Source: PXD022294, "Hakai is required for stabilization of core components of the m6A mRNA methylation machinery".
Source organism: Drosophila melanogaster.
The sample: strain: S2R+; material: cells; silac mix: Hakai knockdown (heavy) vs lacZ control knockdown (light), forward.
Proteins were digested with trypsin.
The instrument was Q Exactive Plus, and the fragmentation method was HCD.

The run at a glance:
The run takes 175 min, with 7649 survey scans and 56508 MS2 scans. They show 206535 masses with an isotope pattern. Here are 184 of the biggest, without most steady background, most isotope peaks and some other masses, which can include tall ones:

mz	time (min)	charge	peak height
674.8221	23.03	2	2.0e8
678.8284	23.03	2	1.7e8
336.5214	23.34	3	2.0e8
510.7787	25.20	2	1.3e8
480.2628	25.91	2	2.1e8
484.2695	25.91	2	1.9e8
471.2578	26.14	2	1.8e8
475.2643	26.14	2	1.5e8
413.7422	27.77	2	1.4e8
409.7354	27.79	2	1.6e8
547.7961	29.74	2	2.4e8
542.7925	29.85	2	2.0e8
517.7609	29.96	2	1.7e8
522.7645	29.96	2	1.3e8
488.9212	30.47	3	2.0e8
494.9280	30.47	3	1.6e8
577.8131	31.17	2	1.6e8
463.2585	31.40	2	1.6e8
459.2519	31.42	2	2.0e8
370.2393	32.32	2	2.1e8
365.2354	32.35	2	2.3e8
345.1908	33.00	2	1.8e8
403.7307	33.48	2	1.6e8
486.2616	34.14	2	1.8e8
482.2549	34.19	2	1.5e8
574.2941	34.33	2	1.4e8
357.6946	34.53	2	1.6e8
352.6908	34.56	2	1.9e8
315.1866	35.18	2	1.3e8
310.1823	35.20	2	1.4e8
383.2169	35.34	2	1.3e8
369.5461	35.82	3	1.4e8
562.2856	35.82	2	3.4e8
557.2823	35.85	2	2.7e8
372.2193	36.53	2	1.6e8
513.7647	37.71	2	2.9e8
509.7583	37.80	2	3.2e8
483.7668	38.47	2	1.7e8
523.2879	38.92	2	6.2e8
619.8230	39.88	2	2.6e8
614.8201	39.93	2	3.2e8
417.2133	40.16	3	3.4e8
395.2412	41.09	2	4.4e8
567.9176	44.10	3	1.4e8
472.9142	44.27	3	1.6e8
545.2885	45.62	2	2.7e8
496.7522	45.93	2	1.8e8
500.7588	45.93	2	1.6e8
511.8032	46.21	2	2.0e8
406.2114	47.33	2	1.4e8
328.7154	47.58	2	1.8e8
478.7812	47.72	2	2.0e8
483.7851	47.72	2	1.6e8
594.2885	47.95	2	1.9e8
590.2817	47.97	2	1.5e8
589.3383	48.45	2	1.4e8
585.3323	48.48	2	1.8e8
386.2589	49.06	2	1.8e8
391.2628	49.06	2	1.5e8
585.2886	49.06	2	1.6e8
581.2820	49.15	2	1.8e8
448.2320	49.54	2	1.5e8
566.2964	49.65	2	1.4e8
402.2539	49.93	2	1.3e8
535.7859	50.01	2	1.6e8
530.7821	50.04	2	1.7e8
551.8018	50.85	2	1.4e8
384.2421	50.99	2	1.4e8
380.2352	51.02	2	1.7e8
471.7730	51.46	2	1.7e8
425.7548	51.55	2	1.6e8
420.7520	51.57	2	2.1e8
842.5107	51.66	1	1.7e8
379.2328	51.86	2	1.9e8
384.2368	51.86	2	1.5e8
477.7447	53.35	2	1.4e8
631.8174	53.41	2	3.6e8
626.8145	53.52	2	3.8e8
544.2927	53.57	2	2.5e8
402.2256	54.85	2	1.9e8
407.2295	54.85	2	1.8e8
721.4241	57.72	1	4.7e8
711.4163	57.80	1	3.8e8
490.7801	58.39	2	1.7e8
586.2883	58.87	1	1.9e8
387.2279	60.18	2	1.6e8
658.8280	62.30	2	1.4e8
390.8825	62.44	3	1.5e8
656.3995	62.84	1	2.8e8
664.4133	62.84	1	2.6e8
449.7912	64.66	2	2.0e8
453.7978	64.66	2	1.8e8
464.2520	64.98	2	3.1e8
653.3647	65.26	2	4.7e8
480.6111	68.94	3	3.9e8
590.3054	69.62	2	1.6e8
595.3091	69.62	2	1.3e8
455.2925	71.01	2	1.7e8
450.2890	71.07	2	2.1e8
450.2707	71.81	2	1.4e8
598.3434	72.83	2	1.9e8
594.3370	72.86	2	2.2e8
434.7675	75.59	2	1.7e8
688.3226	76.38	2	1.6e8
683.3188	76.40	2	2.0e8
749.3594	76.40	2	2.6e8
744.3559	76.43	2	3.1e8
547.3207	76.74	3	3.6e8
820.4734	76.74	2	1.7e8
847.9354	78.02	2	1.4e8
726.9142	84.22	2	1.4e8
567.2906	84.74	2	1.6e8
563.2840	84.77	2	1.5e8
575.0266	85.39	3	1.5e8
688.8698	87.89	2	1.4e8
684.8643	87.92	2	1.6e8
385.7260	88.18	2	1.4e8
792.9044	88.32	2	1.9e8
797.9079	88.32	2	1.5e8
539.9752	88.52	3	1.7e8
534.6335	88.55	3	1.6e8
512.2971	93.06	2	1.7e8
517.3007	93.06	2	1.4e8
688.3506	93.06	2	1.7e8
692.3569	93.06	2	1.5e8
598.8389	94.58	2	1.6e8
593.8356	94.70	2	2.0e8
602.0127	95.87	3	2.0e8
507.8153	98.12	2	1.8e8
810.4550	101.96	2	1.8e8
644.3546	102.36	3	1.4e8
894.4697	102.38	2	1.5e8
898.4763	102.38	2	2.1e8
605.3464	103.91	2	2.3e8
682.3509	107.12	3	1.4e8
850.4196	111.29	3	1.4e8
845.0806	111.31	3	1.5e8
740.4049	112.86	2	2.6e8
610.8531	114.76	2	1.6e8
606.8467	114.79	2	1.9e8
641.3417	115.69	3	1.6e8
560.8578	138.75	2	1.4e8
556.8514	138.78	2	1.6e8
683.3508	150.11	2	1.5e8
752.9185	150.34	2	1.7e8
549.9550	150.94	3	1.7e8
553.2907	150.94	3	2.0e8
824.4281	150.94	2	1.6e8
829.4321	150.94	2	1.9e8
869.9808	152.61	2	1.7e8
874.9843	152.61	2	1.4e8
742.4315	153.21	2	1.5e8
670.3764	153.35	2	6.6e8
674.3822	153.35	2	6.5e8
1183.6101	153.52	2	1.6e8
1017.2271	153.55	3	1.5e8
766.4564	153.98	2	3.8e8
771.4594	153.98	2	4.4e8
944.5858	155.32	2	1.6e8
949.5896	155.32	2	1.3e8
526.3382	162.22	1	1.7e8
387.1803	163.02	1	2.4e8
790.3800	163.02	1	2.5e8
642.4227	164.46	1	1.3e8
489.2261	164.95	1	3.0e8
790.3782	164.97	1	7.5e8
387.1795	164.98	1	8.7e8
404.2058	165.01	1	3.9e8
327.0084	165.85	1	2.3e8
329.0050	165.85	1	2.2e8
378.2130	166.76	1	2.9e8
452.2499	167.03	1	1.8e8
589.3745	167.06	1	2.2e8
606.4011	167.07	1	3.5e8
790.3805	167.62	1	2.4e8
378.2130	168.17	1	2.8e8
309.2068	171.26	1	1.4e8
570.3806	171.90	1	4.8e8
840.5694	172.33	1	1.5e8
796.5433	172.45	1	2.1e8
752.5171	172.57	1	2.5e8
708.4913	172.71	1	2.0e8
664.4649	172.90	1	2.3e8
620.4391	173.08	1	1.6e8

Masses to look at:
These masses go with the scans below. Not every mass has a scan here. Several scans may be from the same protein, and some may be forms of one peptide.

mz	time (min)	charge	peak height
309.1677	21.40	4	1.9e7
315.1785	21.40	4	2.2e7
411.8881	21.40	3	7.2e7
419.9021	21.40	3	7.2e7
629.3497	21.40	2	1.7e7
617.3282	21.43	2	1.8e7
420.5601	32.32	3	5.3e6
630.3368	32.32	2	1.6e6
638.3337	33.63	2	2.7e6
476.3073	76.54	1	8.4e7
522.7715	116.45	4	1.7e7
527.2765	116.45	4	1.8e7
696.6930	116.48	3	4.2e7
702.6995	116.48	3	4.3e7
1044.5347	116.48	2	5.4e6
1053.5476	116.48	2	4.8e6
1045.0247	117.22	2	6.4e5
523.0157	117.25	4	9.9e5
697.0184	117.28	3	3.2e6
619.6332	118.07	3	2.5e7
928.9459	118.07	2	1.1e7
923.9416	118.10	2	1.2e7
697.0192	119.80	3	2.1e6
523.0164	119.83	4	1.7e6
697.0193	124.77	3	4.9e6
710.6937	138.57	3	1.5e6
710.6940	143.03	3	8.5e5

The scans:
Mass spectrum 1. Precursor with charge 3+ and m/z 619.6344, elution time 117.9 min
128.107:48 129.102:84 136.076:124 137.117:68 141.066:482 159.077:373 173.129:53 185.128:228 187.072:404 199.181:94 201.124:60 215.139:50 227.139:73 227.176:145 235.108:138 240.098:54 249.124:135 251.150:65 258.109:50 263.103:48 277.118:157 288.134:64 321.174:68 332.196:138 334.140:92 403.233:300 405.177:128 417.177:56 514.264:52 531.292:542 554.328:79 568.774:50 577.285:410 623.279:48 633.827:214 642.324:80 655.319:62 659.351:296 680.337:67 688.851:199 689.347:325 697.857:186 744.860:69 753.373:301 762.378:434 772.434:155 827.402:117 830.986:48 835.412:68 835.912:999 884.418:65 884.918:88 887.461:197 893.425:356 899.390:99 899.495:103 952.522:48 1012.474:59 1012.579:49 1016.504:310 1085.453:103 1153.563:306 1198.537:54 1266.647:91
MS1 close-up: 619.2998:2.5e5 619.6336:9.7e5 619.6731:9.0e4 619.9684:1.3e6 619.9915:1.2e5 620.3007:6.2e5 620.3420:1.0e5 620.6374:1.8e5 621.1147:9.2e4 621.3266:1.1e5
Ion assignments:
- y1 +R(+10), 185.128
- y2 +F, 332.196
- y3 +A, 403.233
- y4 +Q, 531.292
- y5 +Q, 659.351
- y6 +L, 772.434
- y7 +D, 887.461
- y8 +E, 1016.504
- y9 +H, 1153.563
- y9^2+, 577.285
- y10 +L, 1266.647
- y10^2+, 633.827
- y11^2+ +Q, 697.857
- y12^2+ +E, 762.378
- y13^2+ +F, 835.912
- y14^2+ +D, 893.425
- b2 +AD, 187.072
- b3 +F, 334.140
- b9, 1085.453
- b10 +L, 1198.537
- y4-NH3, 514.264
- y5-NH3, 642.324
- y9-NH3^2+, 568.774
- y11-H2O^2+, 688.851
- y11-NH3^2+, 689.347
- y12-H2O^2+, 753.373
- y13-NH3^2+, 827.402
- y14-H2O^2+, 884.418
- y14-NH3^2+, 884.918
- a2, 159.077
- int. DF-CO, 235.108
- int. EQ-H2O, 240.098
- int. FE-CO, 249.124
- int. LH, 251.150
- int. EQ, 258.109
- int. DF, 263.103
- int. FE, 277.118
- int. FEQ, 405.177
Ranked matches:
1. ADFEQLHEDLQQAFR(+10) - 0.99

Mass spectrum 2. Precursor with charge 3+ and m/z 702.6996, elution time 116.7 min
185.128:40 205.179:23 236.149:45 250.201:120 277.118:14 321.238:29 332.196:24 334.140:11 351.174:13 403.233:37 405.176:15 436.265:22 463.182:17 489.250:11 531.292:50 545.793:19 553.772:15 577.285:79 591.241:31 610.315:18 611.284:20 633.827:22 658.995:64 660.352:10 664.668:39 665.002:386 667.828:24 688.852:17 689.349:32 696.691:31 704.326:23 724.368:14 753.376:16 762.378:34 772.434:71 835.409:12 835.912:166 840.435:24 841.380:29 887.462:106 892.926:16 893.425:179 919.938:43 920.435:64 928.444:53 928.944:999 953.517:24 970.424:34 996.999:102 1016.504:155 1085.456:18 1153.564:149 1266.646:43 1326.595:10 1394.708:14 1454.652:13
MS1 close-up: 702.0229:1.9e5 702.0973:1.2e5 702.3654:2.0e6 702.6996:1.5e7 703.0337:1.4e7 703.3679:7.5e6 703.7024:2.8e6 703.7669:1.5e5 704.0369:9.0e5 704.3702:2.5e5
Against scan 1, the neutral mass is about 249.20 Da heavier. The peaks in common include scan 1's y8, y9, y9^2+, y10, y10^2+, y12^2+, y13^2+ and y14^2+. Moved by the same mass: scan 1's b2 to 436.265 (b4 here).
Ion assignments:
- y1 +R(+10), 185.128
- y2 +F, 332.196
- y3 +A, 403.233
- y4 +Q, 531.292
- y6 +LQ, 772.434
- y7 +D, 887.462
- y8 +E, 1016.504
- y9 +H, 1153.564
- y9^2+, 577.285
- y10 +L, 1266.646
- y10^2+, 633.827
- y11 +Q, 1394.708
- y12^2+ +E, 762.378
- y13^2+ +F, 835.912
- y14^2+ +D, 893.425
- y15^2+ +A, 928.944
- y16^2+ +K(+8), 996.999
- y16^3+, 665.002
- b2 +IK(+8), 250.201
- b3 +A, 321.238
- b4 +D, 436.265
- b7 +FEQ, 840.435
- b8 +L, 953.517
- b9^2+ +H, 545.793
- b10^2+ +E, 610.315
- b11^2+ +D, 667.828
- b12^2+ +L, 724.368
- y11-H2O^2+, 688.852
- y11-NH3^2+, 689.349
- y12-H2O^2+, 753.376
- y15-H2O^2+, 919.938
- y15-NH3^2+, 920.435
- parent-H2O^3+, 696.691
- int. FE, 277.118
- int. ADF, 334.140
- int. FEQ, 405.176
- int. ADFE, 463.182
Ranked matches:
1. IK(+8)ADFEQLHEDLQQAFR(+10) - 0.99

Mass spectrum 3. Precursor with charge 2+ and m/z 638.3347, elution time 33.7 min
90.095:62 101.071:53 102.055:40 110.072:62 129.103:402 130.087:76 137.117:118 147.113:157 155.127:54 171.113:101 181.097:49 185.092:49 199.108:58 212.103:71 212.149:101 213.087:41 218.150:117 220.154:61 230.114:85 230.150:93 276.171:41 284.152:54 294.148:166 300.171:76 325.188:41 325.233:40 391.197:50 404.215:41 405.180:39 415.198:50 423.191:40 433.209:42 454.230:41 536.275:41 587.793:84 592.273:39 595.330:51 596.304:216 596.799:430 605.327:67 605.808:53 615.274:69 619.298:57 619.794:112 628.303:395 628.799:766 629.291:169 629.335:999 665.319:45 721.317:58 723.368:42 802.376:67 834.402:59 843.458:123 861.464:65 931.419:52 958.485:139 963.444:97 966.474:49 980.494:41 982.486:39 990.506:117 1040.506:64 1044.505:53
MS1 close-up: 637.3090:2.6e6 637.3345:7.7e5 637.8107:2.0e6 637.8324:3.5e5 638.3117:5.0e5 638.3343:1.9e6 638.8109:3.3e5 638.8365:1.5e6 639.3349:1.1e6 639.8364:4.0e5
Ion assignments:
- y1 +K, 147.113
- y2 +A, 218.150
- y4 +GE, 404.215
- y8, 843.458
- y9 +D, 958.485
- b3 +(ac)-FKD, 433.209
- b5 +PV, 629.335
- y1-H2O, 129.103
- y1-NH3, 130.087
- b2-H2O, 300.171
- b3-H2O, 415.198
- b9-H2O, 1040.506
- immonium E, 102.055
Ranked matches:
1. (ac)-FKDPVKDGEAK - 0.80

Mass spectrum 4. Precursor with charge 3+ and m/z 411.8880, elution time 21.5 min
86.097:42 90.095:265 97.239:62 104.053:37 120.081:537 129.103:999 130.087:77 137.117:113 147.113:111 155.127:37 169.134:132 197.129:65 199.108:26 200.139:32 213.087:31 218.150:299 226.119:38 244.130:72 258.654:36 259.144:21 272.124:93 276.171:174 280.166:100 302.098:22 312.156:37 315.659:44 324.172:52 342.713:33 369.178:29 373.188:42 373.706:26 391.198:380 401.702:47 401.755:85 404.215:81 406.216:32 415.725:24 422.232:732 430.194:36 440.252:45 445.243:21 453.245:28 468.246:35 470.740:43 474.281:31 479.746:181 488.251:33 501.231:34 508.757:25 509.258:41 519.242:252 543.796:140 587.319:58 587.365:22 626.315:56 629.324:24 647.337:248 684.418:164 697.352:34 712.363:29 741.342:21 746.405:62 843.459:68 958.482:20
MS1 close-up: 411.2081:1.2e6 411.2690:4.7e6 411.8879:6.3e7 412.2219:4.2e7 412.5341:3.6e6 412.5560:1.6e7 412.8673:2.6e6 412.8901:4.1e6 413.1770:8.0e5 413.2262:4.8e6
Ion assignments:
- y1 +K, 147.113
- y2 +A, 218.150
- y4 +GE, 404.215
- y5 +D, 519.242
- y6 +K, 647.337
- y6^2+, 324.172
- y7 +V, 746.405
- y7^2+, 373.706
- y8 +P, 843.459
- y8^2+, 422.232
- y9 +D, 958.482
- y9^2+, 479.746
- y10^2+ +K, 543.796
- b2 +FK, 276.171
- b3 +D, 391.198
- b4 +P, 488.251
- b5 +V, 587.319
- b7^2+ +KD, 415.725
- b9^2+ +GE, 508.757
- y1-H2O, 129.103
- y1-NH3, 130.087
- y2-H2O, 200.139
- y5-H2O, 501.231
- y6-H2O, 629.324
- y6-NH3^2+, 315.659
- y9-H2O^2+, 470.740
- b2-NH3, 259.144
- b3-H2O, 373.188
- parent-NH3^3+, 406.216
- int. PV-CO, 169.134
- int. PV, 197.129
- int. DP, 213.087
- int. KD, 244.130
- int. DGE, 302.098
- int. DPV, 312.156
- int. KDGE, 430.194
- int. KDPV, 440.252
- int. PVKDGE, 626.315
- immonium F, 120.081
Ranked matches:
1. FKDPVKDGEAK - 0.99

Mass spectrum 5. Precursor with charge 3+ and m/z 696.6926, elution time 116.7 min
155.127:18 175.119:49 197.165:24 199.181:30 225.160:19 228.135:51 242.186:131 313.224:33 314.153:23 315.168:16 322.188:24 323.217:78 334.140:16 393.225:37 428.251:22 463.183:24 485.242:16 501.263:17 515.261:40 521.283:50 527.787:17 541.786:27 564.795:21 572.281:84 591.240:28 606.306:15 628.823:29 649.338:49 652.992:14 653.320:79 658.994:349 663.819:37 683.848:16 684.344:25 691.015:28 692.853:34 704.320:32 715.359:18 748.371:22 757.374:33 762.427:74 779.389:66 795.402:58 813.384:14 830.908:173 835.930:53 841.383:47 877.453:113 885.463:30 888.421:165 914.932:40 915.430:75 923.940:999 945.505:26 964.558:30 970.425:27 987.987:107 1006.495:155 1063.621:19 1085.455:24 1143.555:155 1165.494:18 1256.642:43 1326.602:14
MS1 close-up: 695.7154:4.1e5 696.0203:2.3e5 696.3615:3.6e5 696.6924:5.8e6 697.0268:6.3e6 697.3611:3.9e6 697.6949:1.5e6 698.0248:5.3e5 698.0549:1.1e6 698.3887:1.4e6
Ion assignments:
- y1 +R, 175.119
- y2 +F, 322.188
- y3 +A, 393.225
- y4 +Q, 521.283
- y5 +Q, 649.338
- y6 +L, 762.427
- y7 +D, 877.453
- y8 +E, 1006.495
- y9 +H, 1143.555
- y9^2+, 572.281
- y10 +L, 1256.642
- y10^2+, 628.823
- y11^2+ +Q, 692.853
- y12^2+ +E, 757.374
- y13^2+ +F, 830.908
- y14^2+ +D, 888.421
- y15^2+ +A, 923.940
- y16^2+ +K, 987.987
- y16^3+, 658.994
- b2 +IK, 242.186
- b3 +A, 313.224
- b4 +D, 428.251
- b8, 945.505
- b9^2+ +H, 541.786
- b10^2+ +E, 606.306
- b11^2+ +D, 663.819
- y11-H2O^2+, 683.848
- y11-NH3^2+, 684.344
- y12-H2O^2+, 748.371
- y15-H2O^2+, 914.932
- y15-NH3^2+, 915.430
- b2-NH3, 225.160
- parent-NH3^3+, 691.015
- int. KAD, 315.168
- int. ADF, 334.140
- int. ADFE, 463.183
Ranked matches:
1. IKADFEQLHEDLQQAFR - 0.99

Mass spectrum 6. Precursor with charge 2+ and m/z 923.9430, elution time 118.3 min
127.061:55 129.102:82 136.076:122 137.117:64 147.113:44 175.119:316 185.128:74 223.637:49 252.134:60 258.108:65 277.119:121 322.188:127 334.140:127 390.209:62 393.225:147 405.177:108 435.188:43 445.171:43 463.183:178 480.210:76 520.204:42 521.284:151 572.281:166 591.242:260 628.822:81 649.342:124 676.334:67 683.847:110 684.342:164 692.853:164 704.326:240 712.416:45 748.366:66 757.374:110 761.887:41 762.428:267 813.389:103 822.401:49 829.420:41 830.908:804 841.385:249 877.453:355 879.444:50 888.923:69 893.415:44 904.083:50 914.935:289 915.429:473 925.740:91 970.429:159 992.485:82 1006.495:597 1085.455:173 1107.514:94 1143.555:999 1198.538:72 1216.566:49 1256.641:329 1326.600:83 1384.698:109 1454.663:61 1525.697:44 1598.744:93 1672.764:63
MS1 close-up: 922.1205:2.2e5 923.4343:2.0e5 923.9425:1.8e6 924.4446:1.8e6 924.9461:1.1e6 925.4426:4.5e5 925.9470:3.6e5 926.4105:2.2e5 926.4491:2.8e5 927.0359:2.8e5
Relative to scan 1, this peptide measures about 10.01 Da lighter. Shared peaks include scan 1's b3, b9 and b10. Moved by the same mass: that scan's y1 to 175.119, y2 to 322.188, y3 to 393.225, y4 to 521.284, y5 to 649.342.
Ion assignments:
- y1 +R, 175.119
- y2 +F, 322.188
- y3 +A, 393.225
- y4 +Q, 521.284
- y5 +Q, 649.342
- y6 +L, 762.428
- y7 +D, 877.453
- y8 +E, 1006.495
- y9 +H, 1143.555
- y9^2+, 572.281
- y10 +L, 1256.641
- y10^2+, 628.822
- y11 +Q, 1384.698
- y11^2+, 692.853
- y12^2+ +E, 757.374
- y13^2+ +F, 830.908
- b3 +ADF, 334.140
- b4 +E, 463.183
- b5 +Q, 591.242
- b6 +L, 704.326
- b7 +H, 841.385
- b8 +E, 970.429
- b9 +D, 1085.455
- b10 +L, 1198.538
- b11 +Q, 1326.600
- b12 +Q, 1454.663
- b13 +A, 1525.697
- b14 +F, 1672.764
- y11-H2O^2+, 683.847
- y11-NH3^2+, 684.342
- y12-H2O^2+, 748.366
- y13-NH3^2+, 822.401
- b4-H2O, 445.171
- a4, 435.188
- a6, 676.334
- a7, 813.389
- parent-H2O^2+, 914.935
- parent-NH3^2+, 915.429
- int. EQ, 258.108
- int. FE, 277.119
- int. FEQ, 405.177
- int. DFEQ, 520.204
Ranked matches:
1. ADFEQLHEDLQQAFR - 0.99

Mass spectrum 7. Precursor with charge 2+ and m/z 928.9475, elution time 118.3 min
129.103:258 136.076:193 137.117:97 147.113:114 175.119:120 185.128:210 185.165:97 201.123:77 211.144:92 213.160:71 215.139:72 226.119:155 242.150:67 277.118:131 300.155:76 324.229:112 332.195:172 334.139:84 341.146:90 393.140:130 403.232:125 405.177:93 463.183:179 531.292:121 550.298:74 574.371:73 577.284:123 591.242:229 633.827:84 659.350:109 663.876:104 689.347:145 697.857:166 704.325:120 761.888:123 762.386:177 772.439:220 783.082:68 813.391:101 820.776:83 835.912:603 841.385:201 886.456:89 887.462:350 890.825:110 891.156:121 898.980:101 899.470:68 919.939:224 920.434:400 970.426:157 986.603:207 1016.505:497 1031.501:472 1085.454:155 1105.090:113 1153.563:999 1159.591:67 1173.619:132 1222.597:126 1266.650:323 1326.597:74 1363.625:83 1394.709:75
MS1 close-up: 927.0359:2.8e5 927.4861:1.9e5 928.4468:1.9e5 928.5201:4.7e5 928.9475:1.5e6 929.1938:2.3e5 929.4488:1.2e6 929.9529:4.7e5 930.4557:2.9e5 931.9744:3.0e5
Same neutral mass as scan 1, in a different charge state and at about the same time. Recurring here: that scan's y7, y8, y9, y9^2+, y10, y10^2+, y11^2+ and y13^2+.
Ion assignments:
- y1 +R(+10), 185.128
- y2 +F, 332.195
- y3 +A, 403.232
- y4 +Q, 531.292
- y5 +Q, 659.350
- y6 +L, 772.439
- y7 +D, 887.462
- y8 +E, 1016.505
- y9 +H, 1153.563
- y9^2+, 577.284
- y10 +L, 1266.650
- y10^2+, 633.827
- y11 +Q, 1394.709
- y11^2+, 697.857
- y13^2+ +FE, 835.912
- b3 +ADF, 334.139
- b4 +E, 463.183
- b5 +Q, 591.242
- b6 +L, 704.325
- b7 +H, 841.385
- b8 +E, 970.426
- b9 +D, 1085.454
- b11 +LQ, 1326.597
- y11-NH3^2+, 689.347
- a7, 813.391
- parent-H2O^2+, 919.939
- parent-NH3^2+, 920.434
- int. QL, 242.150
- int. FE, 277.118
- int. FEQ, 405.177
Ranked matches:
1. ADFEQLHEDLQQAFR(+10) - 0.99

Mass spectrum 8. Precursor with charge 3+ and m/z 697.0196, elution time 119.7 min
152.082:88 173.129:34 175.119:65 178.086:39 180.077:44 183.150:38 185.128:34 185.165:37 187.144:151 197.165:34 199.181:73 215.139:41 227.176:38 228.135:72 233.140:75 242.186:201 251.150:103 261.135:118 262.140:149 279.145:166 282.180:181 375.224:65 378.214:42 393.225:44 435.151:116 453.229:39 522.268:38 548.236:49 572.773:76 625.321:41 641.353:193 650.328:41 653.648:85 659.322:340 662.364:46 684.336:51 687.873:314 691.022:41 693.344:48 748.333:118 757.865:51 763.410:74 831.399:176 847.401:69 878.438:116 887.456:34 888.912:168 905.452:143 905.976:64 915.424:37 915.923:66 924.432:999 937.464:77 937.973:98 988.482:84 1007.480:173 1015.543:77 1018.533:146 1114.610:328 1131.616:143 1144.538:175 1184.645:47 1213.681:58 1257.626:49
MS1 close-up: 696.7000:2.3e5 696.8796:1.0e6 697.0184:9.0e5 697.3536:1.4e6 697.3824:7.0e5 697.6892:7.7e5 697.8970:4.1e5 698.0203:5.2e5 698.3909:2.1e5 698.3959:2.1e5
Against scan 5, the neutral mass is about 0.98 Da heavier. The peaks in common include that scan's b2, y1 and y3. Shifted by that mass: that scan's y4 to 522.268, y5 to 650.328, y6 to 763.410, y7 to 878.438, y8 to 1007.480.
Ion assignments:
- y1 +R, 175.119
- y3 +AF, 393.225
- y4 +Q(deam), 522.268
- y5 +Q, 650.328
- y6 +L, 763.410
- y7 +D, 878.438
- y8 +E, 1007.480
- y9 +H, 1144.538
- y9^2+, 572.773
- y10 +L, 1257.626
- y11^2+ +Q, 693.344
- y12^2+ +E, 757.865
- y13^2+ +F, 831.399
- y14^2+ +D, 888.912
- y15^2+ +A, 924.432
- y16^2+ +K, 988.482
- y16^3+, 659.322
- b2 +IK, 242.186
- y11-H2O^2+, 684.336
- y15-H2O^2+, 915.424
- y15-NH3^2+, 915.923
Ranked matches:
1. IKADFEQLHEDLQQ(deam)AFR - 0.95
2. IKADFEQLHEDLQ(deam)QAFR - 0.05

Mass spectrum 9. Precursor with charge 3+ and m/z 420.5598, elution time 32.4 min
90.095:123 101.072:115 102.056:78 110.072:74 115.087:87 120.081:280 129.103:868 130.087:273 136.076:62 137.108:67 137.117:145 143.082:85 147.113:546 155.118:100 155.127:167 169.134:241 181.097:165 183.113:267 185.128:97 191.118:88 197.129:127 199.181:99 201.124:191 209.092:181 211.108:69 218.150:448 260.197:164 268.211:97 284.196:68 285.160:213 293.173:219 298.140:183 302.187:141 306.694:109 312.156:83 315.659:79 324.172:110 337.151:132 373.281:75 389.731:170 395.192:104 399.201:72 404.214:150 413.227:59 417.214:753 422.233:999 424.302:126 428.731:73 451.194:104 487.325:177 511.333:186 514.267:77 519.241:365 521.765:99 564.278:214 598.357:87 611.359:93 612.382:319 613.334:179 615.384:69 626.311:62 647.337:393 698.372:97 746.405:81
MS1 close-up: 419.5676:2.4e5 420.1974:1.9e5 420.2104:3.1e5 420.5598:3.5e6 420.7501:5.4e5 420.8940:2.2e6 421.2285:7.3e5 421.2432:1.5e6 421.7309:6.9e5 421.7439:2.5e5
Compared with scan 4, this peptide measures about 26.02 Da heavier. Shared peaks include scan 4's y1, y2, y4, y5, y6, y6^2+, y7 and y8^2+. Moved by the same mass, divided by the ion's charge: that scan's b2 to 302.187, b3 to 417.214, b4 to 514.267, b5 to 613.334, b7^2+ to 428.731.
Ion assignments:
- y1 +K, 147.113
- y2 +A, 218.150
- y4 +GE, 404.214
- y5 +D, 519.241
- y6 +K, 647.337
- y6^2+, 324.172
- y7 +V, 746.405
- y8^2+ +P, 422.233
- b2 +(+26)-FK, 302.187
- b3 +D, 417.214
- b4 +P, 514.267
- b5 +V, 613.334
- b7^2+ +KD, 428.731
- b9^2+ +GE, 521.765
- y1-H2O, 129.103
- y1-NH3, 130.087
- y2-NH3, 201.124
- y6-NH3^2+, 315.659
- y8-H2O^2+, 413.227
- b2-NH3, 285.160
- b2-NH3^2+, 143.082
- b3-H2O, 399.201
- int. PV-CO, 169.134
- int. PV, 197.129
- int. DPV, 312.156
- int. PVKDGE, 626.311
- immonium E, 102.056
- immonium F, 120.081
Ranked matches:
1. (+26)-FKDPVKDGEAK - 0.85

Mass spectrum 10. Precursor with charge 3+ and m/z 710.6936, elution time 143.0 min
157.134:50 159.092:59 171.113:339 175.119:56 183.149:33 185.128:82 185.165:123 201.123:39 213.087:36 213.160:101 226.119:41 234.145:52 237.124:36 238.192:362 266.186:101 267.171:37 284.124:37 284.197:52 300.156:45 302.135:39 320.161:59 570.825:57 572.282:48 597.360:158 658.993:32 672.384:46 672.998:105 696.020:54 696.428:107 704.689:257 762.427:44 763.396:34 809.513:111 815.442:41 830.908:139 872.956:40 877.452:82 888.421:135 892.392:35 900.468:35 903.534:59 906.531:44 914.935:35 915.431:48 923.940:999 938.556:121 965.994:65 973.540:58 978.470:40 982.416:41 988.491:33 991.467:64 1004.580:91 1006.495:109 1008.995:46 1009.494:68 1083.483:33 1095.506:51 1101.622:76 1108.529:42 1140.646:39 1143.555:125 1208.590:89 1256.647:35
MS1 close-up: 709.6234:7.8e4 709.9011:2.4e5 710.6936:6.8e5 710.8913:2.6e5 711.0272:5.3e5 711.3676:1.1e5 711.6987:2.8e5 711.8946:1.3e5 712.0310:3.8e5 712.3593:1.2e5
Compared with scan 5, this peptide measures about 42.00 Da heavier. Shared peaks include scan 5's y8, y9, y9^2+, y10, y13^2+, y14^2+, y15^2+ and y16^3+. Moved by the same mass: scan 5's b2 to 284.197.
Ion assignments:
- y1 +R, 175.119
- y6, 762.427
- y7 +D, 877.452
- y8 +E, 1006.495
- y9 +H, 1143.555
- y9^2+, 572.282
- y10 +L, 1256.647
- y13^2+ +FEQ, 830.908
- y14^2+ +D, 888.421
- y15^2+ +A, 923.940
- y16^3+ +K, 658.993
- b2 +(ac)-IK, 284.197
- b16^2+, 978.470
- y8-H2O, 988.491
- y15-H2O^2+, 914.935
- y15-NH3^2+, 915.431
- b2-H2O, 266.186
- b2-NH3, 267.171
- parent-H2O^3+, 704.689
Ranked matches:
1. (ac)-IKADFEQLHEDLQQAFR - 0.70
2. IK(ac)ADFEQLHEDLQQAFR - 0.15

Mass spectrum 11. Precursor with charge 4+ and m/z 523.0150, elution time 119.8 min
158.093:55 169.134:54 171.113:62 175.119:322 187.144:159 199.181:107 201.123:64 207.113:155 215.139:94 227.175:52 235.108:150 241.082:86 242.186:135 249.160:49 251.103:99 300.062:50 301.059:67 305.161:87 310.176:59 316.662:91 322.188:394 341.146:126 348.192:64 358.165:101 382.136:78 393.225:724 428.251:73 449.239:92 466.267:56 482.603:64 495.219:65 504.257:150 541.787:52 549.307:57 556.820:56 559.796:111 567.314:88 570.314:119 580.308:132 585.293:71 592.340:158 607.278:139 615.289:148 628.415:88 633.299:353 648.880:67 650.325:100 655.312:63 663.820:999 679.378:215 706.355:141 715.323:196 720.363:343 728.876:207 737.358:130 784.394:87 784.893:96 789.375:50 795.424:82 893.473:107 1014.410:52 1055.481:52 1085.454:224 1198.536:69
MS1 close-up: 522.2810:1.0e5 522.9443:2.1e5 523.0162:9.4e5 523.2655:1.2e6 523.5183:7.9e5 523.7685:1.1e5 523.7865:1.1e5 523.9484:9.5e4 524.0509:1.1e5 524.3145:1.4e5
Same neutral mass as scan 8, in a different charge state and at about the same time. The peaks in common include scan 8's b2, y1, y3 and y5.
Ion assignments:
- y1 +R, 175.119
- y2 +F, 322.188
- y3 +A, 393.225
- y5 +QQ(deam), 650.325
- b2 +IK, 242.186
- b4 +AD, 428.251
- b9^2+, 541.787
- b11^2+ +ED, 663.820
- b12^2+ +L, 720.363
- b13^2+ +Q, 784.394
- y1-NH3, 158.093
- y2-NH3, 305.161
- y4-H2O, 504.257
- y5-NH3, 633.299
- b11-NH3^2+, 655.312
- int. HED, 382.136
- int. LHED, 495.219
- b13^2+ isotope, 784.893
Ranked matches:
1. IKADFEQLHEDLQQ(deam)AFR - 0.85
2. IKADFEQLHEDLQ(deam)QAFR - 0.10

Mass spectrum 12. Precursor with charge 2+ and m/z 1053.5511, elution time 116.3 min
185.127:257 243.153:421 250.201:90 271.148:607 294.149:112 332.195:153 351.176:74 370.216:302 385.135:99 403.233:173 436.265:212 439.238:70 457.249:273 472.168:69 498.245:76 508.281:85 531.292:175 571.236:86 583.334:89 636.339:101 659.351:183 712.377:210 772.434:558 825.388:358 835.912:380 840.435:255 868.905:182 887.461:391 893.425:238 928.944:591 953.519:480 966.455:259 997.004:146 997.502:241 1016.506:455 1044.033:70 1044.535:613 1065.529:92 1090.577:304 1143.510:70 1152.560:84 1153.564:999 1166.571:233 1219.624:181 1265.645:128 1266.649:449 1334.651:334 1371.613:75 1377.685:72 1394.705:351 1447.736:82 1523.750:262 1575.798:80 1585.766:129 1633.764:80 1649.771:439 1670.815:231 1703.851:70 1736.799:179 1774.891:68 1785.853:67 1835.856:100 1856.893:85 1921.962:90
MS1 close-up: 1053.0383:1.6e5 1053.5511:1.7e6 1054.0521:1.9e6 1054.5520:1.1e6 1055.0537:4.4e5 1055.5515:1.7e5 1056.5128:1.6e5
The same neutral mass as scan 2, at another charge and at about the same time. Recurring here: that scan's y8, y9, y10, y11, y13^2+, y14^2+, y15^2+ and y16^2+.
Ion assignments:
- y1 +R(+10), 185.127
- y2 +F, 332.195
- y3 +A, 403.233
- y4 +Q, 531.292
- y5 +Q, 659.351
- y6 +L, 772.434
- y7 +D, 887.461
- y8 +E, 1016.506
- y9 +H, 1153.564
- y10 +L, 1266.649
- y11 +Q, 1394.705
- y12 +E, 1523.750
- y13 +F, 1670.815
- y13^2+, 835.912
- y14 +D, 1785.853
- y14^2+, 893.425
- y15 +A, 1856.893
- y15^2+, 928.944
- y16^2+ +K(+8), 997.004
- b2 +IK(+8), 250.201
- b4 +AD, 436.265
- b5 +F, 583.334
- b6 +E, 712.377
- b7 +Q, 840.435
- b8 +L, 953.519
- b9 +H, 1090.577
- b10 +E, 1219.624
- b11 +D, 1334.651
- b12 +L, 1447.736
- b13 +Q, 1575.798
- b14 +Q, 1703.851
- b15 +A, 1774.891
- b16 +F, 1921.962
- y11-NH3, 1377.685
- parent-H2O^2+, 1044.535
- y16^2+ isotope, 997.502
Ranked matches:
1. IK(+8)ADFEQLHEDLQQAFR(+10) - 0.90

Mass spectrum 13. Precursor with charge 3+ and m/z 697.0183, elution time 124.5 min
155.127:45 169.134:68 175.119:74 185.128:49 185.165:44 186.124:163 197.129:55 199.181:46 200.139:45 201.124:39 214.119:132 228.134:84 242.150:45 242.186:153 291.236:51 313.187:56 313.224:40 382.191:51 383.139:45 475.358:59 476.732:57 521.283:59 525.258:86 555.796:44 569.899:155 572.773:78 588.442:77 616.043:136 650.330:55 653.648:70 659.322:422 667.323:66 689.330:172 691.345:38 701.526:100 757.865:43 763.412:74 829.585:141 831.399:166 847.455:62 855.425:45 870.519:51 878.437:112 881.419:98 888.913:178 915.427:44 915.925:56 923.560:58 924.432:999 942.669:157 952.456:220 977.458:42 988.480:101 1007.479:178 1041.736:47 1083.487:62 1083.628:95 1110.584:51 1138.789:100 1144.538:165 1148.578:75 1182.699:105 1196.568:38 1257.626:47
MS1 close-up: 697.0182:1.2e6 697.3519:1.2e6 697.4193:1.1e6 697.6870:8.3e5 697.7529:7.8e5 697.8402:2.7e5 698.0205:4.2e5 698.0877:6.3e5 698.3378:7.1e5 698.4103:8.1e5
The same neutral mass as scan 11, in a different charge state, but 5 min later. A modification may sit on another residue here, which would move the fragments between the two sites. Shared peaks include scan 11's b2, y1 and y5.
Ion assignments:
- y1 +R, 175.119
- y4 +QAF, 521.283
- y5 +Q(deam), 650.330
- y6 +L, 763.412
- y7 +D, 878.437
- y8 +E, 1007.479
- y9 +H, 1144.538
- y9^2+, 572.773
- y10 +L, 1257.626
- y12^2+ +EQ, 757.865
- y13^2+ +F, 831.399
- y14^2+ +D, 888.913
- y15^2+ +A, 924.432
- y16^2+ +K, 988.480
- y16^3+, 659.322
- b2 +IK, 242.186
- b3 +A, 313.224
- y15-H2O^2+, 915.427
- y15-NH3^2+, 915.925
- parent-NH3^3+, 691.345
- int. KA, 200.139
- int. QL, 242.150
Ranked matches:
1. IKADFEQLHEDLQ(deam)QAFR - 0.95

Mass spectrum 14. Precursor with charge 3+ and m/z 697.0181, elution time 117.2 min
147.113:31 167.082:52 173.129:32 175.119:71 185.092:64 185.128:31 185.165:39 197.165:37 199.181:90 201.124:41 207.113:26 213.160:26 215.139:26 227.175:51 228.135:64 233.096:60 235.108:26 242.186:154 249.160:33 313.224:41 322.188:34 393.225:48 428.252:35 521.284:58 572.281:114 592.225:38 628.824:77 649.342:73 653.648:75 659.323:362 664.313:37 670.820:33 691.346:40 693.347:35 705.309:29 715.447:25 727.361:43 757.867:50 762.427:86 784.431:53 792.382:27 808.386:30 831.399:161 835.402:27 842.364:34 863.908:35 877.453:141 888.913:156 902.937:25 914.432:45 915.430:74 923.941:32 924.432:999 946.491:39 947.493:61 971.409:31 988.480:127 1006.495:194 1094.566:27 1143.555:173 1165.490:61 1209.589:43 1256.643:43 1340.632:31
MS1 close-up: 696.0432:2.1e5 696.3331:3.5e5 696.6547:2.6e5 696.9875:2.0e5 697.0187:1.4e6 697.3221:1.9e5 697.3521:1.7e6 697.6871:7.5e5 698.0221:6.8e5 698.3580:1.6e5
The same precursor as scan 13, but 7 min earlier. A modification may sit on another residue here, which would move the fragments between the two sites. Recurring here: scan 13's y1, y4, y12^2+, y13^2+, y14^2+, y15^2+, y16^2+ and y16^3+.
Ion assignments:
- y1 +R, 175.119
- y2 +F, 322.188
- y3 +A, 393.225
- y4 +Q, 521.284
- y5 +Q, 649.342
- y6 +L, 762.427
- y7 +D, 877.453
- y8 +E, 1006.495
- y9 +H, 1143.555
- y9^2+, 572.281
- y10 +L, 1256.643
- y10^2+, 628.824
- y11^2+ +Q(deam), 693.347
- y12^2+ +E, 757.867
- y13^2+ +F, 831.399
- y14^2+ +D, 888.913
- y15^2+ +A, 924.432
- y16^2+ +K, 988.480
- y16^3+, 659.323
- b2 +IK, 242.186
- b3 +A, 313.224
- b4 +D, 428.252
- b8, 946.491
- b11^2+ +HED, 664.313
- y15-H2O^2+, 915.430
- parent-NH3^3+, 691.346
Ranked matches:
1. IKADFEQ(deam)LHEDLQQAFR - 0.99

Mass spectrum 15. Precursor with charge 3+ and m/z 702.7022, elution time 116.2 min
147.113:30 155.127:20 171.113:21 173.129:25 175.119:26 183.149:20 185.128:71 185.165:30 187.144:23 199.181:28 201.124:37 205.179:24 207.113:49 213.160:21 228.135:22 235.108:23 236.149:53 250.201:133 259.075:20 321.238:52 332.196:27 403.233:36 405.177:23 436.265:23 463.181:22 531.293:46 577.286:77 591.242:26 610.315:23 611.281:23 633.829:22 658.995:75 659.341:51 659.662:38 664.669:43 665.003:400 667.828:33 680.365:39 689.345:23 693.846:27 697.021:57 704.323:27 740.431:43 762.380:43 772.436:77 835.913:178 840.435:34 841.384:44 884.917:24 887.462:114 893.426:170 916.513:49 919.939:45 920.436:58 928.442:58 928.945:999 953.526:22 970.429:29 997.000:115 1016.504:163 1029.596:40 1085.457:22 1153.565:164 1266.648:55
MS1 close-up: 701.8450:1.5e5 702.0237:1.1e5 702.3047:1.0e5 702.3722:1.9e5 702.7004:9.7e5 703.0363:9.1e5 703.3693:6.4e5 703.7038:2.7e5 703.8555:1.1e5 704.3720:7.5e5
The same neutral mass as scan 12, at another charge and at about the same time. Shared peaks include scan 12's y7, y8, y9, y10, y13^2+, y14^2+, y15^2+ and y16^2+.
Ion assignments:
- y1 +R(+10), 185.128
- y2 +F, 332.196
- y3 +A, 403.233
- y4 +Q, 531.293
- y6 +LQ, 772.436
- y7 +D, 887.462
- y8 +E, 1016.504
- y9 +H, 1153.565
- y9^2+, 577.286
- y10 +L, 1266.648
- y10^2+, 633.829
- y12^2+ +EQ, 762.380
- y13^2+ +F, 835.913
- y14^2+ +D, 893.426
- y15^2+ +A, 928.945
- y16^2+ +K(+8), 997.000
- y16^3+, 665.003
- b2 +IK(+8), 250.201
- b3 +A, 321.238
- b4 +D, 436.265
- b7 +FEQ, 840.435
- b8 +L, 953.526
- b10^2+ +HE, 610.315
- b11^2+ +D, 667.828
- y11-NH3^2+, 689.345
- y14-NH3^2+, 884.917
- y15-H2O^2+, 919.939
- y15-NH3^2+, 920.436
- parent-NH3^3+, 697.021
- int. FEQ, 405.177
- int. ADFE, 463.181
Ranked matches:
1. IK(+8)ADFEQLHEDLQQAFR(+10) - 0.90

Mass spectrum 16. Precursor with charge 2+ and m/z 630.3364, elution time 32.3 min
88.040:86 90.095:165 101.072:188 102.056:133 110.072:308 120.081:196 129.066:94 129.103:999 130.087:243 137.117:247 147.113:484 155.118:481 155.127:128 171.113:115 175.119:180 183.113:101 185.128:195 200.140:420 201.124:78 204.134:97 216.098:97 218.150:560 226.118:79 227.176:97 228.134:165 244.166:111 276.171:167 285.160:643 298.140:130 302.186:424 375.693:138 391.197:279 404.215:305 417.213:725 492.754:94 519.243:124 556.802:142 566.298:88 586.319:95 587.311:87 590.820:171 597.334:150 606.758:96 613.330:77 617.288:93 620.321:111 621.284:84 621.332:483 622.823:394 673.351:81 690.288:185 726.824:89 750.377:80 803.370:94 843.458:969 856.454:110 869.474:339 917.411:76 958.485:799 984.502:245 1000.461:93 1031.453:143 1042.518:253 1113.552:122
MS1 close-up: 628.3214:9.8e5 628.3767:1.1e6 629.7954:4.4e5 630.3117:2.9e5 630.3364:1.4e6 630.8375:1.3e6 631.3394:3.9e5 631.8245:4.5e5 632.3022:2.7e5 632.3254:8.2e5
The same neutral mass and time as scan 9, whose b2, b3, b5, y2, y4 and y5 recur. So it is probably the same peptide, though this scan can't settle it alone.
Ion assignments: -
Ranked matches: not identified

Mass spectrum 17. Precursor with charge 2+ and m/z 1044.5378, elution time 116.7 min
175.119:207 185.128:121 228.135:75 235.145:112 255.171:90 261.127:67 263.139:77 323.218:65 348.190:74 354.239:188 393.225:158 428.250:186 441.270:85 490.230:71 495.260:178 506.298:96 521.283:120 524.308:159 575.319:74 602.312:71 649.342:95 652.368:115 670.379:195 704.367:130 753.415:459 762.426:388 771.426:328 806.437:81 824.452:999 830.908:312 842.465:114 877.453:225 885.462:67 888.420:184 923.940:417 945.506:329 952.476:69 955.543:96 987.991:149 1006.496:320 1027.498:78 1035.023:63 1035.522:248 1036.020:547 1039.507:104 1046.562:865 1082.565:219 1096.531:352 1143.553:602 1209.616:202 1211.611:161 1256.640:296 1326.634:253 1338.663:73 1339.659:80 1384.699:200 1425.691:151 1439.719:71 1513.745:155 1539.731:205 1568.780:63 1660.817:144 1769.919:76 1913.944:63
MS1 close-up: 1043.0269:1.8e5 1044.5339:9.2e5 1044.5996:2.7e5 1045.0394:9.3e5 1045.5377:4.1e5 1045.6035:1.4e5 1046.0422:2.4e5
The same neutral mass as scan 5, at another charge and at about the same time. Recurring here: that scan's y7, y8, y9, y10, y13^2+, y14^2+, y15^2+ and y16^2+.
Ion assignments:
- y1 +R, 175.119
- y3 +AF, 393.225
- y4 +Q, 521.283
- y5 +Q, 649.342
- y6 +L, 762.426
- y7 +D, 877.453
- y8 +E, 1006.496
- y9 +H, 1143.553
- y10 +L, 1256.640
- y11 +Q, 1384.699
- y12 +E, 1513.745
- y13 +F, 1660.817
- y13^2+, 830.908
- y14^2+ +D, 888.420
- y15^2+ +A, 923.940
- y16^2+ +K, 987.991
- b4, 428.250
- b5 +F, 575.319
- b6 +E, 704.367
- b8 +QL, 945.506
- b9 +H, 1082.565
- b10 +E, 1211.611
- b11 +D, 1326.634
- b12 +L, 1439.719
- b16, 1913.944
- parent-H2O^2+, 1035.522
- parent-NH3^2+, 1036.020
Ranked matches:
1. IKADFEQLHEDLQQAFR - 0.90

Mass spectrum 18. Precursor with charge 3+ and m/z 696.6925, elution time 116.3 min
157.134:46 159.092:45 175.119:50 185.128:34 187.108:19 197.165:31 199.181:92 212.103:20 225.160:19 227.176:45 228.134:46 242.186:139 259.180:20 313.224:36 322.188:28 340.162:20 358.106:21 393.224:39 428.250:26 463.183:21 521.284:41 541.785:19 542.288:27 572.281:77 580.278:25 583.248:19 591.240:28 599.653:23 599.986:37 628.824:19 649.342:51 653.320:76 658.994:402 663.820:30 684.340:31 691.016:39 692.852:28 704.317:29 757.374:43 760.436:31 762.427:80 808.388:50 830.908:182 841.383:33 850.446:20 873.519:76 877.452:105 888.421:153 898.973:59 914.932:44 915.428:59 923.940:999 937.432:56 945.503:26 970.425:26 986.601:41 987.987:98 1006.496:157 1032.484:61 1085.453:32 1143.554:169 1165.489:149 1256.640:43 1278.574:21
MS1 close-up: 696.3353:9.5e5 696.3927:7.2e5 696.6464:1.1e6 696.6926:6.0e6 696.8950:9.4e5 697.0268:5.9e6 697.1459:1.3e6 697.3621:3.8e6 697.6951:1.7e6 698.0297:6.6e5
The same precursor as scan 5 and at about the same time. The peaks in common include that scan's y10^2+, y11^2+, y12^2+, y13^2+, y14^2+, y15^2+, y16^2+ and y16^3+.
Ion assignments:
- y1 +R, 175.119
- y2 +F, 322.188
- y3 +A, 393.224
- y4 +Q, 521.284
- y5 +Q, 649.342
- y6 +L, 762.427
- y7 +D, 877.452
- y8 +E, 1006.496
- y9 +H, 1143.554
- y9^2+, 572.281
- y10 +L, 1256.640
- y10^2+, 628.824
- y11^2+ +Q, 692.852
- y12^2+ +E, 757.374
- y13^2+ +F, 830.908
- y14^2+ +D, 888.421
- y15^2+ +A, 923.940
- y16^2+ +K, 987.987
- y16^3+, 658.994
- b2 +IK, 242.186
- b3 +A, 313.224
- b4 +D, 428.250
- b8, 945.503
- b9^2+ +H, 541.785
- b11^2+ +ED, 663.820
- y11-NH3^2+, 684.340
- y15-H2O^2+, 914.932
- y15-NH3^2+, 915.428
- b2-NH3, 225.160
- parent-NH3^3+, 691.016
- int. ADFE, 463.183
Ranked matches:
1. IKADFEQLHEDLQQAFR - 0.99

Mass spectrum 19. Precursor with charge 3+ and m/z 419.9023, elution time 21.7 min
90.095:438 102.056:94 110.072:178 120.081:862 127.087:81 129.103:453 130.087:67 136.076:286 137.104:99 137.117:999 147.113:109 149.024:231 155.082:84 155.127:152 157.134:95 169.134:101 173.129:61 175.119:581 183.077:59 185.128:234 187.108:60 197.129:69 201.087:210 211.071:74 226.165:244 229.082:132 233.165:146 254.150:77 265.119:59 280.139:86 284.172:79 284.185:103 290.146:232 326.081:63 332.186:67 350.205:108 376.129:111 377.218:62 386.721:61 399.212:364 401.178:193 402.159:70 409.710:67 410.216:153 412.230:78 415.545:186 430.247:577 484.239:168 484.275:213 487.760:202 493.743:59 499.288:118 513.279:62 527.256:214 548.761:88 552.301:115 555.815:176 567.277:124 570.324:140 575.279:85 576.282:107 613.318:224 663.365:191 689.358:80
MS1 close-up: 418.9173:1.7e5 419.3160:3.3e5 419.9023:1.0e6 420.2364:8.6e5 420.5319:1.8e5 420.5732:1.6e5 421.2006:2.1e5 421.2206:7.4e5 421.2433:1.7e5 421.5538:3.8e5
Ion assignments:
- y1 +K(+8), 155.127
- y2 +A, 226.165
- y4 +GE, 412.230
- y5 +D, 527.256
- y6 +K(+8), 663.365
- y6^2+, 332.186
- y8^2+ +PV, 430.247
- y9^2+ +D, 487.760
- y10^2+ +K(+8), 555.815
- b2 +FK(+8), 284.185
- b3 +D, 399.212
- y1-H2O, 137.117
- immonium E, 102.056
- immonium F, 120.081
Ranked matches:
1. FK(+8)DPVK(+8)DGEAK(+8) - 0.99

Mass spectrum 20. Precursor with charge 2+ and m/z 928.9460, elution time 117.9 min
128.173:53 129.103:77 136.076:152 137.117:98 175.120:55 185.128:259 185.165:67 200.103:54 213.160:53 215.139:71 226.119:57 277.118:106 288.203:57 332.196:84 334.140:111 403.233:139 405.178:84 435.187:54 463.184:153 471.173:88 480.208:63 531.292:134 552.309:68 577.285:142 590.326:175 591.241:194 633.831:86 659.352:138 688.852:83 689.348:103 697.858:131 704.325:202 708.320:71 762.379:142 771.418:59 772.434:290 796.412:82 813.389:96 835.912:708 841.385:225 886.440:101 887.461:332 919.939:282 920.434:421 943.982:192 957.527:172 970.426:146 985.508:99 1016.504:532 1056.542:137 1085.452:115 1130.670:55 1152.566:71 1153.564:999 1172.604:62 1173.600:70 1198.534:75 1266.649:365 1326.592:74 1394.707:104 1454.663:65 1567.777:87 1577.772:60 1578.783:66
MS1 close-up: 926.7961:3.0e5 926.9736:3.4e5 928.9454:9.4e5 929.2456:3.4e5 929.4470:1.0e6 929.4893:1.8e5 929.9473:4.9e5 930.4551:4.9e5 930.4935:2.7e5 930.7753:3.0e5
Same precursor as scan 7 and at about the same time. Shared peaks include that scan's y8, y9, y9^2+, y10, y10^2+, y11, y11^2+ and y13^2+.
Ion assignments:
- y1 +R(+10), 185.128
- y2 +F, 332.196
- y3 +A, 403.233
- y4 +Q, 531.292
- y5 +Q, 659.352
- y6 +L, 772.434
- y7 +D, 887.461
- y8 +E, 1016.504
- y9 +H, 1153.564
- y9^2+, 577.285
- y10 +L, 1266.649
- y10^2+, 633.831
- y11 +Q, 1394.707
- y11^2+, 697.858
- y12^2+ +E, 762.379
- y13^2+ +F, 835.912
- b3 +ADF, 334.140
- b4 +E, 463.184
- b5 +Q, 591.241
- b6 +L, 704.325
- b7 +H, 841.385
- b8 +E, 970.426
- b9 +D, 1085.452
- b10 +L, 1198.534
- b11 +Q, 1326.592
- b12 +Q, 1454.663
- y11-H2O^2+, 688.852
- y11-NH3^2+, 689.348
- a4, 435.187
- a7, 813.389
- parent-H2O^2+, 919.939
- parent-NH3^2+, 920.434
- int. QA, 200.103
- int. FE, 277.118
- int. FEQ, 405.178
Ranked matches:
1. ADFEQLHEDLQQAFR(+10) - 0.99

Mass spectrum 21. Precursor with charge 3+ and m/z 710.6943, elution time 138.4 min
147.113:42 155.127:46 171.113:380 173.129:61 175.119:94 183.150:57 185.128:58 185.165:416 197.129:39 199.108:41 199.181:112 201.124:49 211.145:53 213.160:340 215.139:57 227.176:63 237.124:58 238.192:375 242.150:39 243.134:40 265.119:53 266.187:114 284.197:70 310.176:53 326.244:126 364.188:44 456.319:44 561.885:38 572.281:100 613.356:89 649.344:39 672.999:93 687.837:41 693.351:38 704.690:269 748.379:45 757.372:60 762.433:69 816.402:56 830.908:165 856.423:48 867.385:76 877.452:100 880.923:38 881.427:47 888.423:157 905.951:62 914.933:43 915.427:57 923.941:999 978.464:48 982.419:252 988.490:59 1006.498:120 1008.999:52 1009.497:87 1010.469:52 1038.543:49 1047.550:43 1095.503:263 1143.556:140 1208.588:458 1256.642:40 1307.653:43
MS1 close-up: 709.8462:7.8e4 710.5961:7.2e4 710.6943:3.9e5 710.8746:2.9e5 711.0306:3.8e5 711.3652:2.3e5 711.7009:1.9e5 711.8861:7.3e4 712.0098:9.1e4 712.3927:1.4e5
Compared with scan 17, this peptide measures about 42.00 Da heavier. Shared peaks include that scan's y6, y7, y8, y9, y10, y13^2+, y14^2+ and y15^2+.
Ion assignments:
- y1 +R, 175.119
- y5, 649.344
- y6 +L, 762.433
- y7 +D, 877.452
- y8 +E, 1006.498
- y9 +H, 1143.556
- y9^2+, 572.281
- y10 +L, 1256.642
- y12^2+ +EQ, 757.372
- y13^2+ +F, 830.908
- y14^2+ +D, 888.423
- y15^2+ +A, 923.941
- b2 +(ac)-IK, 284.197
- y8-H2O, 988.490
- y15-H2O^2+, 914.933
- y15-NH3^2+, 915.427
- b2-H2O, 266.187
- b7-H2O, 856.423
- parent-H2O^3+, 704.690
Ranked matches:
1. (ac)-IKADFEQLHEDLQQAFR - 0.75
2. IK(ac)ADFEQLHEDLQQAFR - 0.10

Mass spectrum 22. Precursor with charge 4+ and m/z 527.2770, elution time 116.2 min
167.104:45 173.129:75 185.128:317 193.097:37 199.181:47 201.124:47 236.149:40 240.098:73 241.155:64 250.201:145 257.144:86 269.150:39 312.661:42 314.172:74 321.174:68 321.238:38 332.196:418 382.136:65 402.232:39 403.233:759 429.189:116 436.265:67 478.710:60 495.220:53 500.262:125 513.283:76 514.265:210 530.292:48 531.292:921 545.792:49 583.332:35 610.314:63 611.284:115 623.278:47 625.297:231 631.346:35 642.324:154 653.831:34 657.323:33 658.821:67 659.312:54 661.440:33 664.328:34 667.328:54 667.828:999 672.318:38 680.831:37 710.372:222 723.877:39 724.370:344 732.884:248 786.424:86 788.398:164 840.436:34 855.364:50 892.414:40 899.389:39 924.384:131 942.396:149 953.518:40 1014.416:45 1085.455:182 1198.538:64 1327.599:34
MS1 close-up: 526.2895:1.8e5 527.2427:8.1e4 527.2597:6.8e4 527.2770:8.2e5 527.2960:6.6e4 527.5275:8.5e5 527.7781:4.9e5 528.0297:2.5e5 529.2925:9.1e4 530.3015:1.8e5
The same neutral mass as scan 2, in a different charge state and at about the same time. The peaks in common include that scan's b9^2+, b10^2+, b11^2+, b12^2+, y1, y2, y3 and y4.
Ion assignments:
- y1 +R(+10), 185.128
- y2 +F, 332.196
- y3 +A, 403.233
- y4 +Q, 531.292
- b2 +IK(+8), 250.201
- b3 +A, 321.238
- b4 +D, 436.265
- b5 +F, 583.332
- b7 +EQ, 840.436
- b8 +L, 953.518
- b9^2+ +H, 545.792
- b10^2+ +E, 610.314
- b11^2+ +D, 667.828
- b12^2+ +L, 724.370
- b13^2+ +Q, 788.398
- y4-H2O, 513.283
- y4-NH3, 514.265
- y5-NH3, 642.324
- b11-H2O^2+, 658.821
- b11-NH3^2+, 659.312
- int. HED, 382.136
- int. LHED, 495.220
Ranked matches:
1. IK(+8)ADFEQLHEDLQQAFR(+10) - 0.99

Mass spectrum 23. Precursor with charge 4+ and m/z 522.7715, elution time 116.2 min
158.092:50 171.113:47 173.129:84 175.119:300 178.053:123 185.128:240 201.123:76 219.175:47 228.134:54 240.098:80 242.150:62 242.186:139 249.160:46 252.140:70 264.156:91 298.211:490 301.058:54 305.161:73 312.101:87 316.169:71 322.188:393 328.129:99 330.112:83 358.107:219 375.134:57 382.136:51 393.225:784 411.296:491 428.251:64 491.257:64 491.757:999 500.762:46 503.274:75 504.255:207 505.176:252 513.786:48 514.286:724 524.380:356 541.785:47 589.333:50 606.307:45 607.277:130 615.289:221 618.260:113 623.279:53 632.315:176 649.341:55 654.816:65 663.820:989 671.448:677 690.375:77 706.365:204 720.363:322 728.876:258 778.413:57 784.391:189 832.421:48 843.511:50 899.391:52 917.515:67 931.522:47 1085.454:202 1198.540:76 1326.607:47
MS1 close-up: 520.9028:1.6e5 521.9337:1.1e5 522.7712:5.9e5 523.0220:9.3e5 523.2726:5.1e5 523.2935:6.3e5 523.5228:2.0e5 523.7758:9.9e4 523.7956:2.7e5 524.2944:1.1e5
The same neutral mass as scan 5, at another charge and at about the same time. Recurring here: that scan's b4, b9^2+, b10^2+, b11^2+, y1, y2, y3 and y5.
Ion assignments:
- y1 +R, 175.119
- y2 +F, 322.188
- y3 +A, 393.225
- y5 +QQ, 649.341
- b2 +IK, 242.186
- b4 +AD, 428.251
- b7 +FEQ, 832.421
- b9^2+ +LH, 541.785
- b10^2+ +E, 606.307
- b11^2+ +D, 663.820
- b12^2+ +L, 720.363
- b13^2+ +Q, 784.391
- y1-NH3, 158.092
- y2-NH3, 305.161
- y4-H2O, 503.274
- y4-NH3, 504.255
- y5-NH3, 632.315
- b11-H2O^2+, 654.816
- int. HED, 382.136
Ranked matches:
1. IKADFEQLHEDLQQAFR - 0.99

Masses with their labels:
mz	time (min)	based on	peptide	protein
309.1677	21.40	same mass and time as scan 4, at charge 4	FKDPVKDGEAK	Vha68-2
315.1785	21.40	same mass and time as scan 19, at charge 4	FK(+8)DPVK(+8)DGEAK(+8)	Vha68-2
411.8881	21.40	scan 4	FKDPVKDGEAK	Vha68-2
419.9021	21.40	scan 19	FK(+8)DPVK(+8)DGEAK(+8)	Vha68-2
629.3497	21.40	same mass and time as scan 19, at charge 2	FK(+8)DPVK(+8)DGEAK(+8)	Vha68-2
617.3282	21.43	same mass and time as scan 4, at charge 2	FKDPVKDGEAK	Vha68-2
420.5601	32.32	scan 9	(+26)-FKDPVKDGEAK	Vha68-2
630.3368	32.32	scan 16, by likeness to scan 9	(+26)-FKDPVKDGEAK	Vha68-2
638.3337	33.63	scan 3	(ac)-FKDPVKDGEAK (uncertain)	Vha68-2, if the peptide is right
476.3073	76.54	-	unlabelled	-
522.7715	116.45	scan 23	IKADFEQLHEDLQQAFR	Vha68-2
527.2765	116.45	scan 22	IK(+8)ADFEQLHEDLQQAFR(+10)	Vha68-2
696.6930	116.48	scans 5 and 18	IKADFEQLHEDLQQAFR	Vha68-2
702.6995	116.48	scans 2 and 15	IK(+8)ADFEQLHEDLQQAFR(+10)	Vha68-2
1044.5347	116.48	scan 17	IKADFEQLHEDLQQAFR	Vha68-2
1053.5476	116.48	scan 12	IK(+8)ADFEQLHEDLQQAFR(+10)	Vha68-2
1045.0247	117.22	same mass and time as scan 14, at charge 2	IKADFEQ(deam)LHEDLQQAFR	Vha68-2
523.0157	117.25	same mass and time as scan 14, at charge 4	IKADFEQ(deam)LHEDLQQAFR	Vha68-2
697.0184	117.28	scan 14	IKADFEQ(deam)LHEDLQQAFR	Vha68-2
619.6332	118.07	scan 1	ADFEQLHEDLQQAFR(+10)	Vha68-2
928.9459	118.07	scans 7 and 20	ADFEQLHEDLQQAFR(+10)	Vha68-2
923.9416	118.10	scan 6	ADFEQLHEDLQQAFR	Vha68-2
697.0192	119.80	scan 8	IKADFEQLHEDLQQ(deam)AFR (site uncertain)	Vha68-2
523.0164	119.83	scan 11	IKADFEQLHEDLQQ(deam)AFR (site uncertain)	Vha68-2
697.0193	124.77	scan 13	IKADFEQLHEDLQ(deam)QAFR	Vha68-2
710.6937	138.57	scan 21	(ac)-IKADFEQLHEDLQQAFR (site uncertain)	Vha68-2
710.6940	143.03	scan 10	(ac)-IKADFEQLHEDLQQAFR (site uncertain)	Vha68-2

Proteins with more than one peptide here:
- Scans 1, 2, 4, 5, 6, 7, 8, 9, 10, 11, 12, 13, 14, 15, 17, 18, 19, 20, 21, 22 and 23: 3 peptides of V-type proton ATPase catalytic subunit A isoform 2 (Vha68-2, Q27331). These scans cover residues 583-610 of its 614 residues. Scan 3 may belong here too.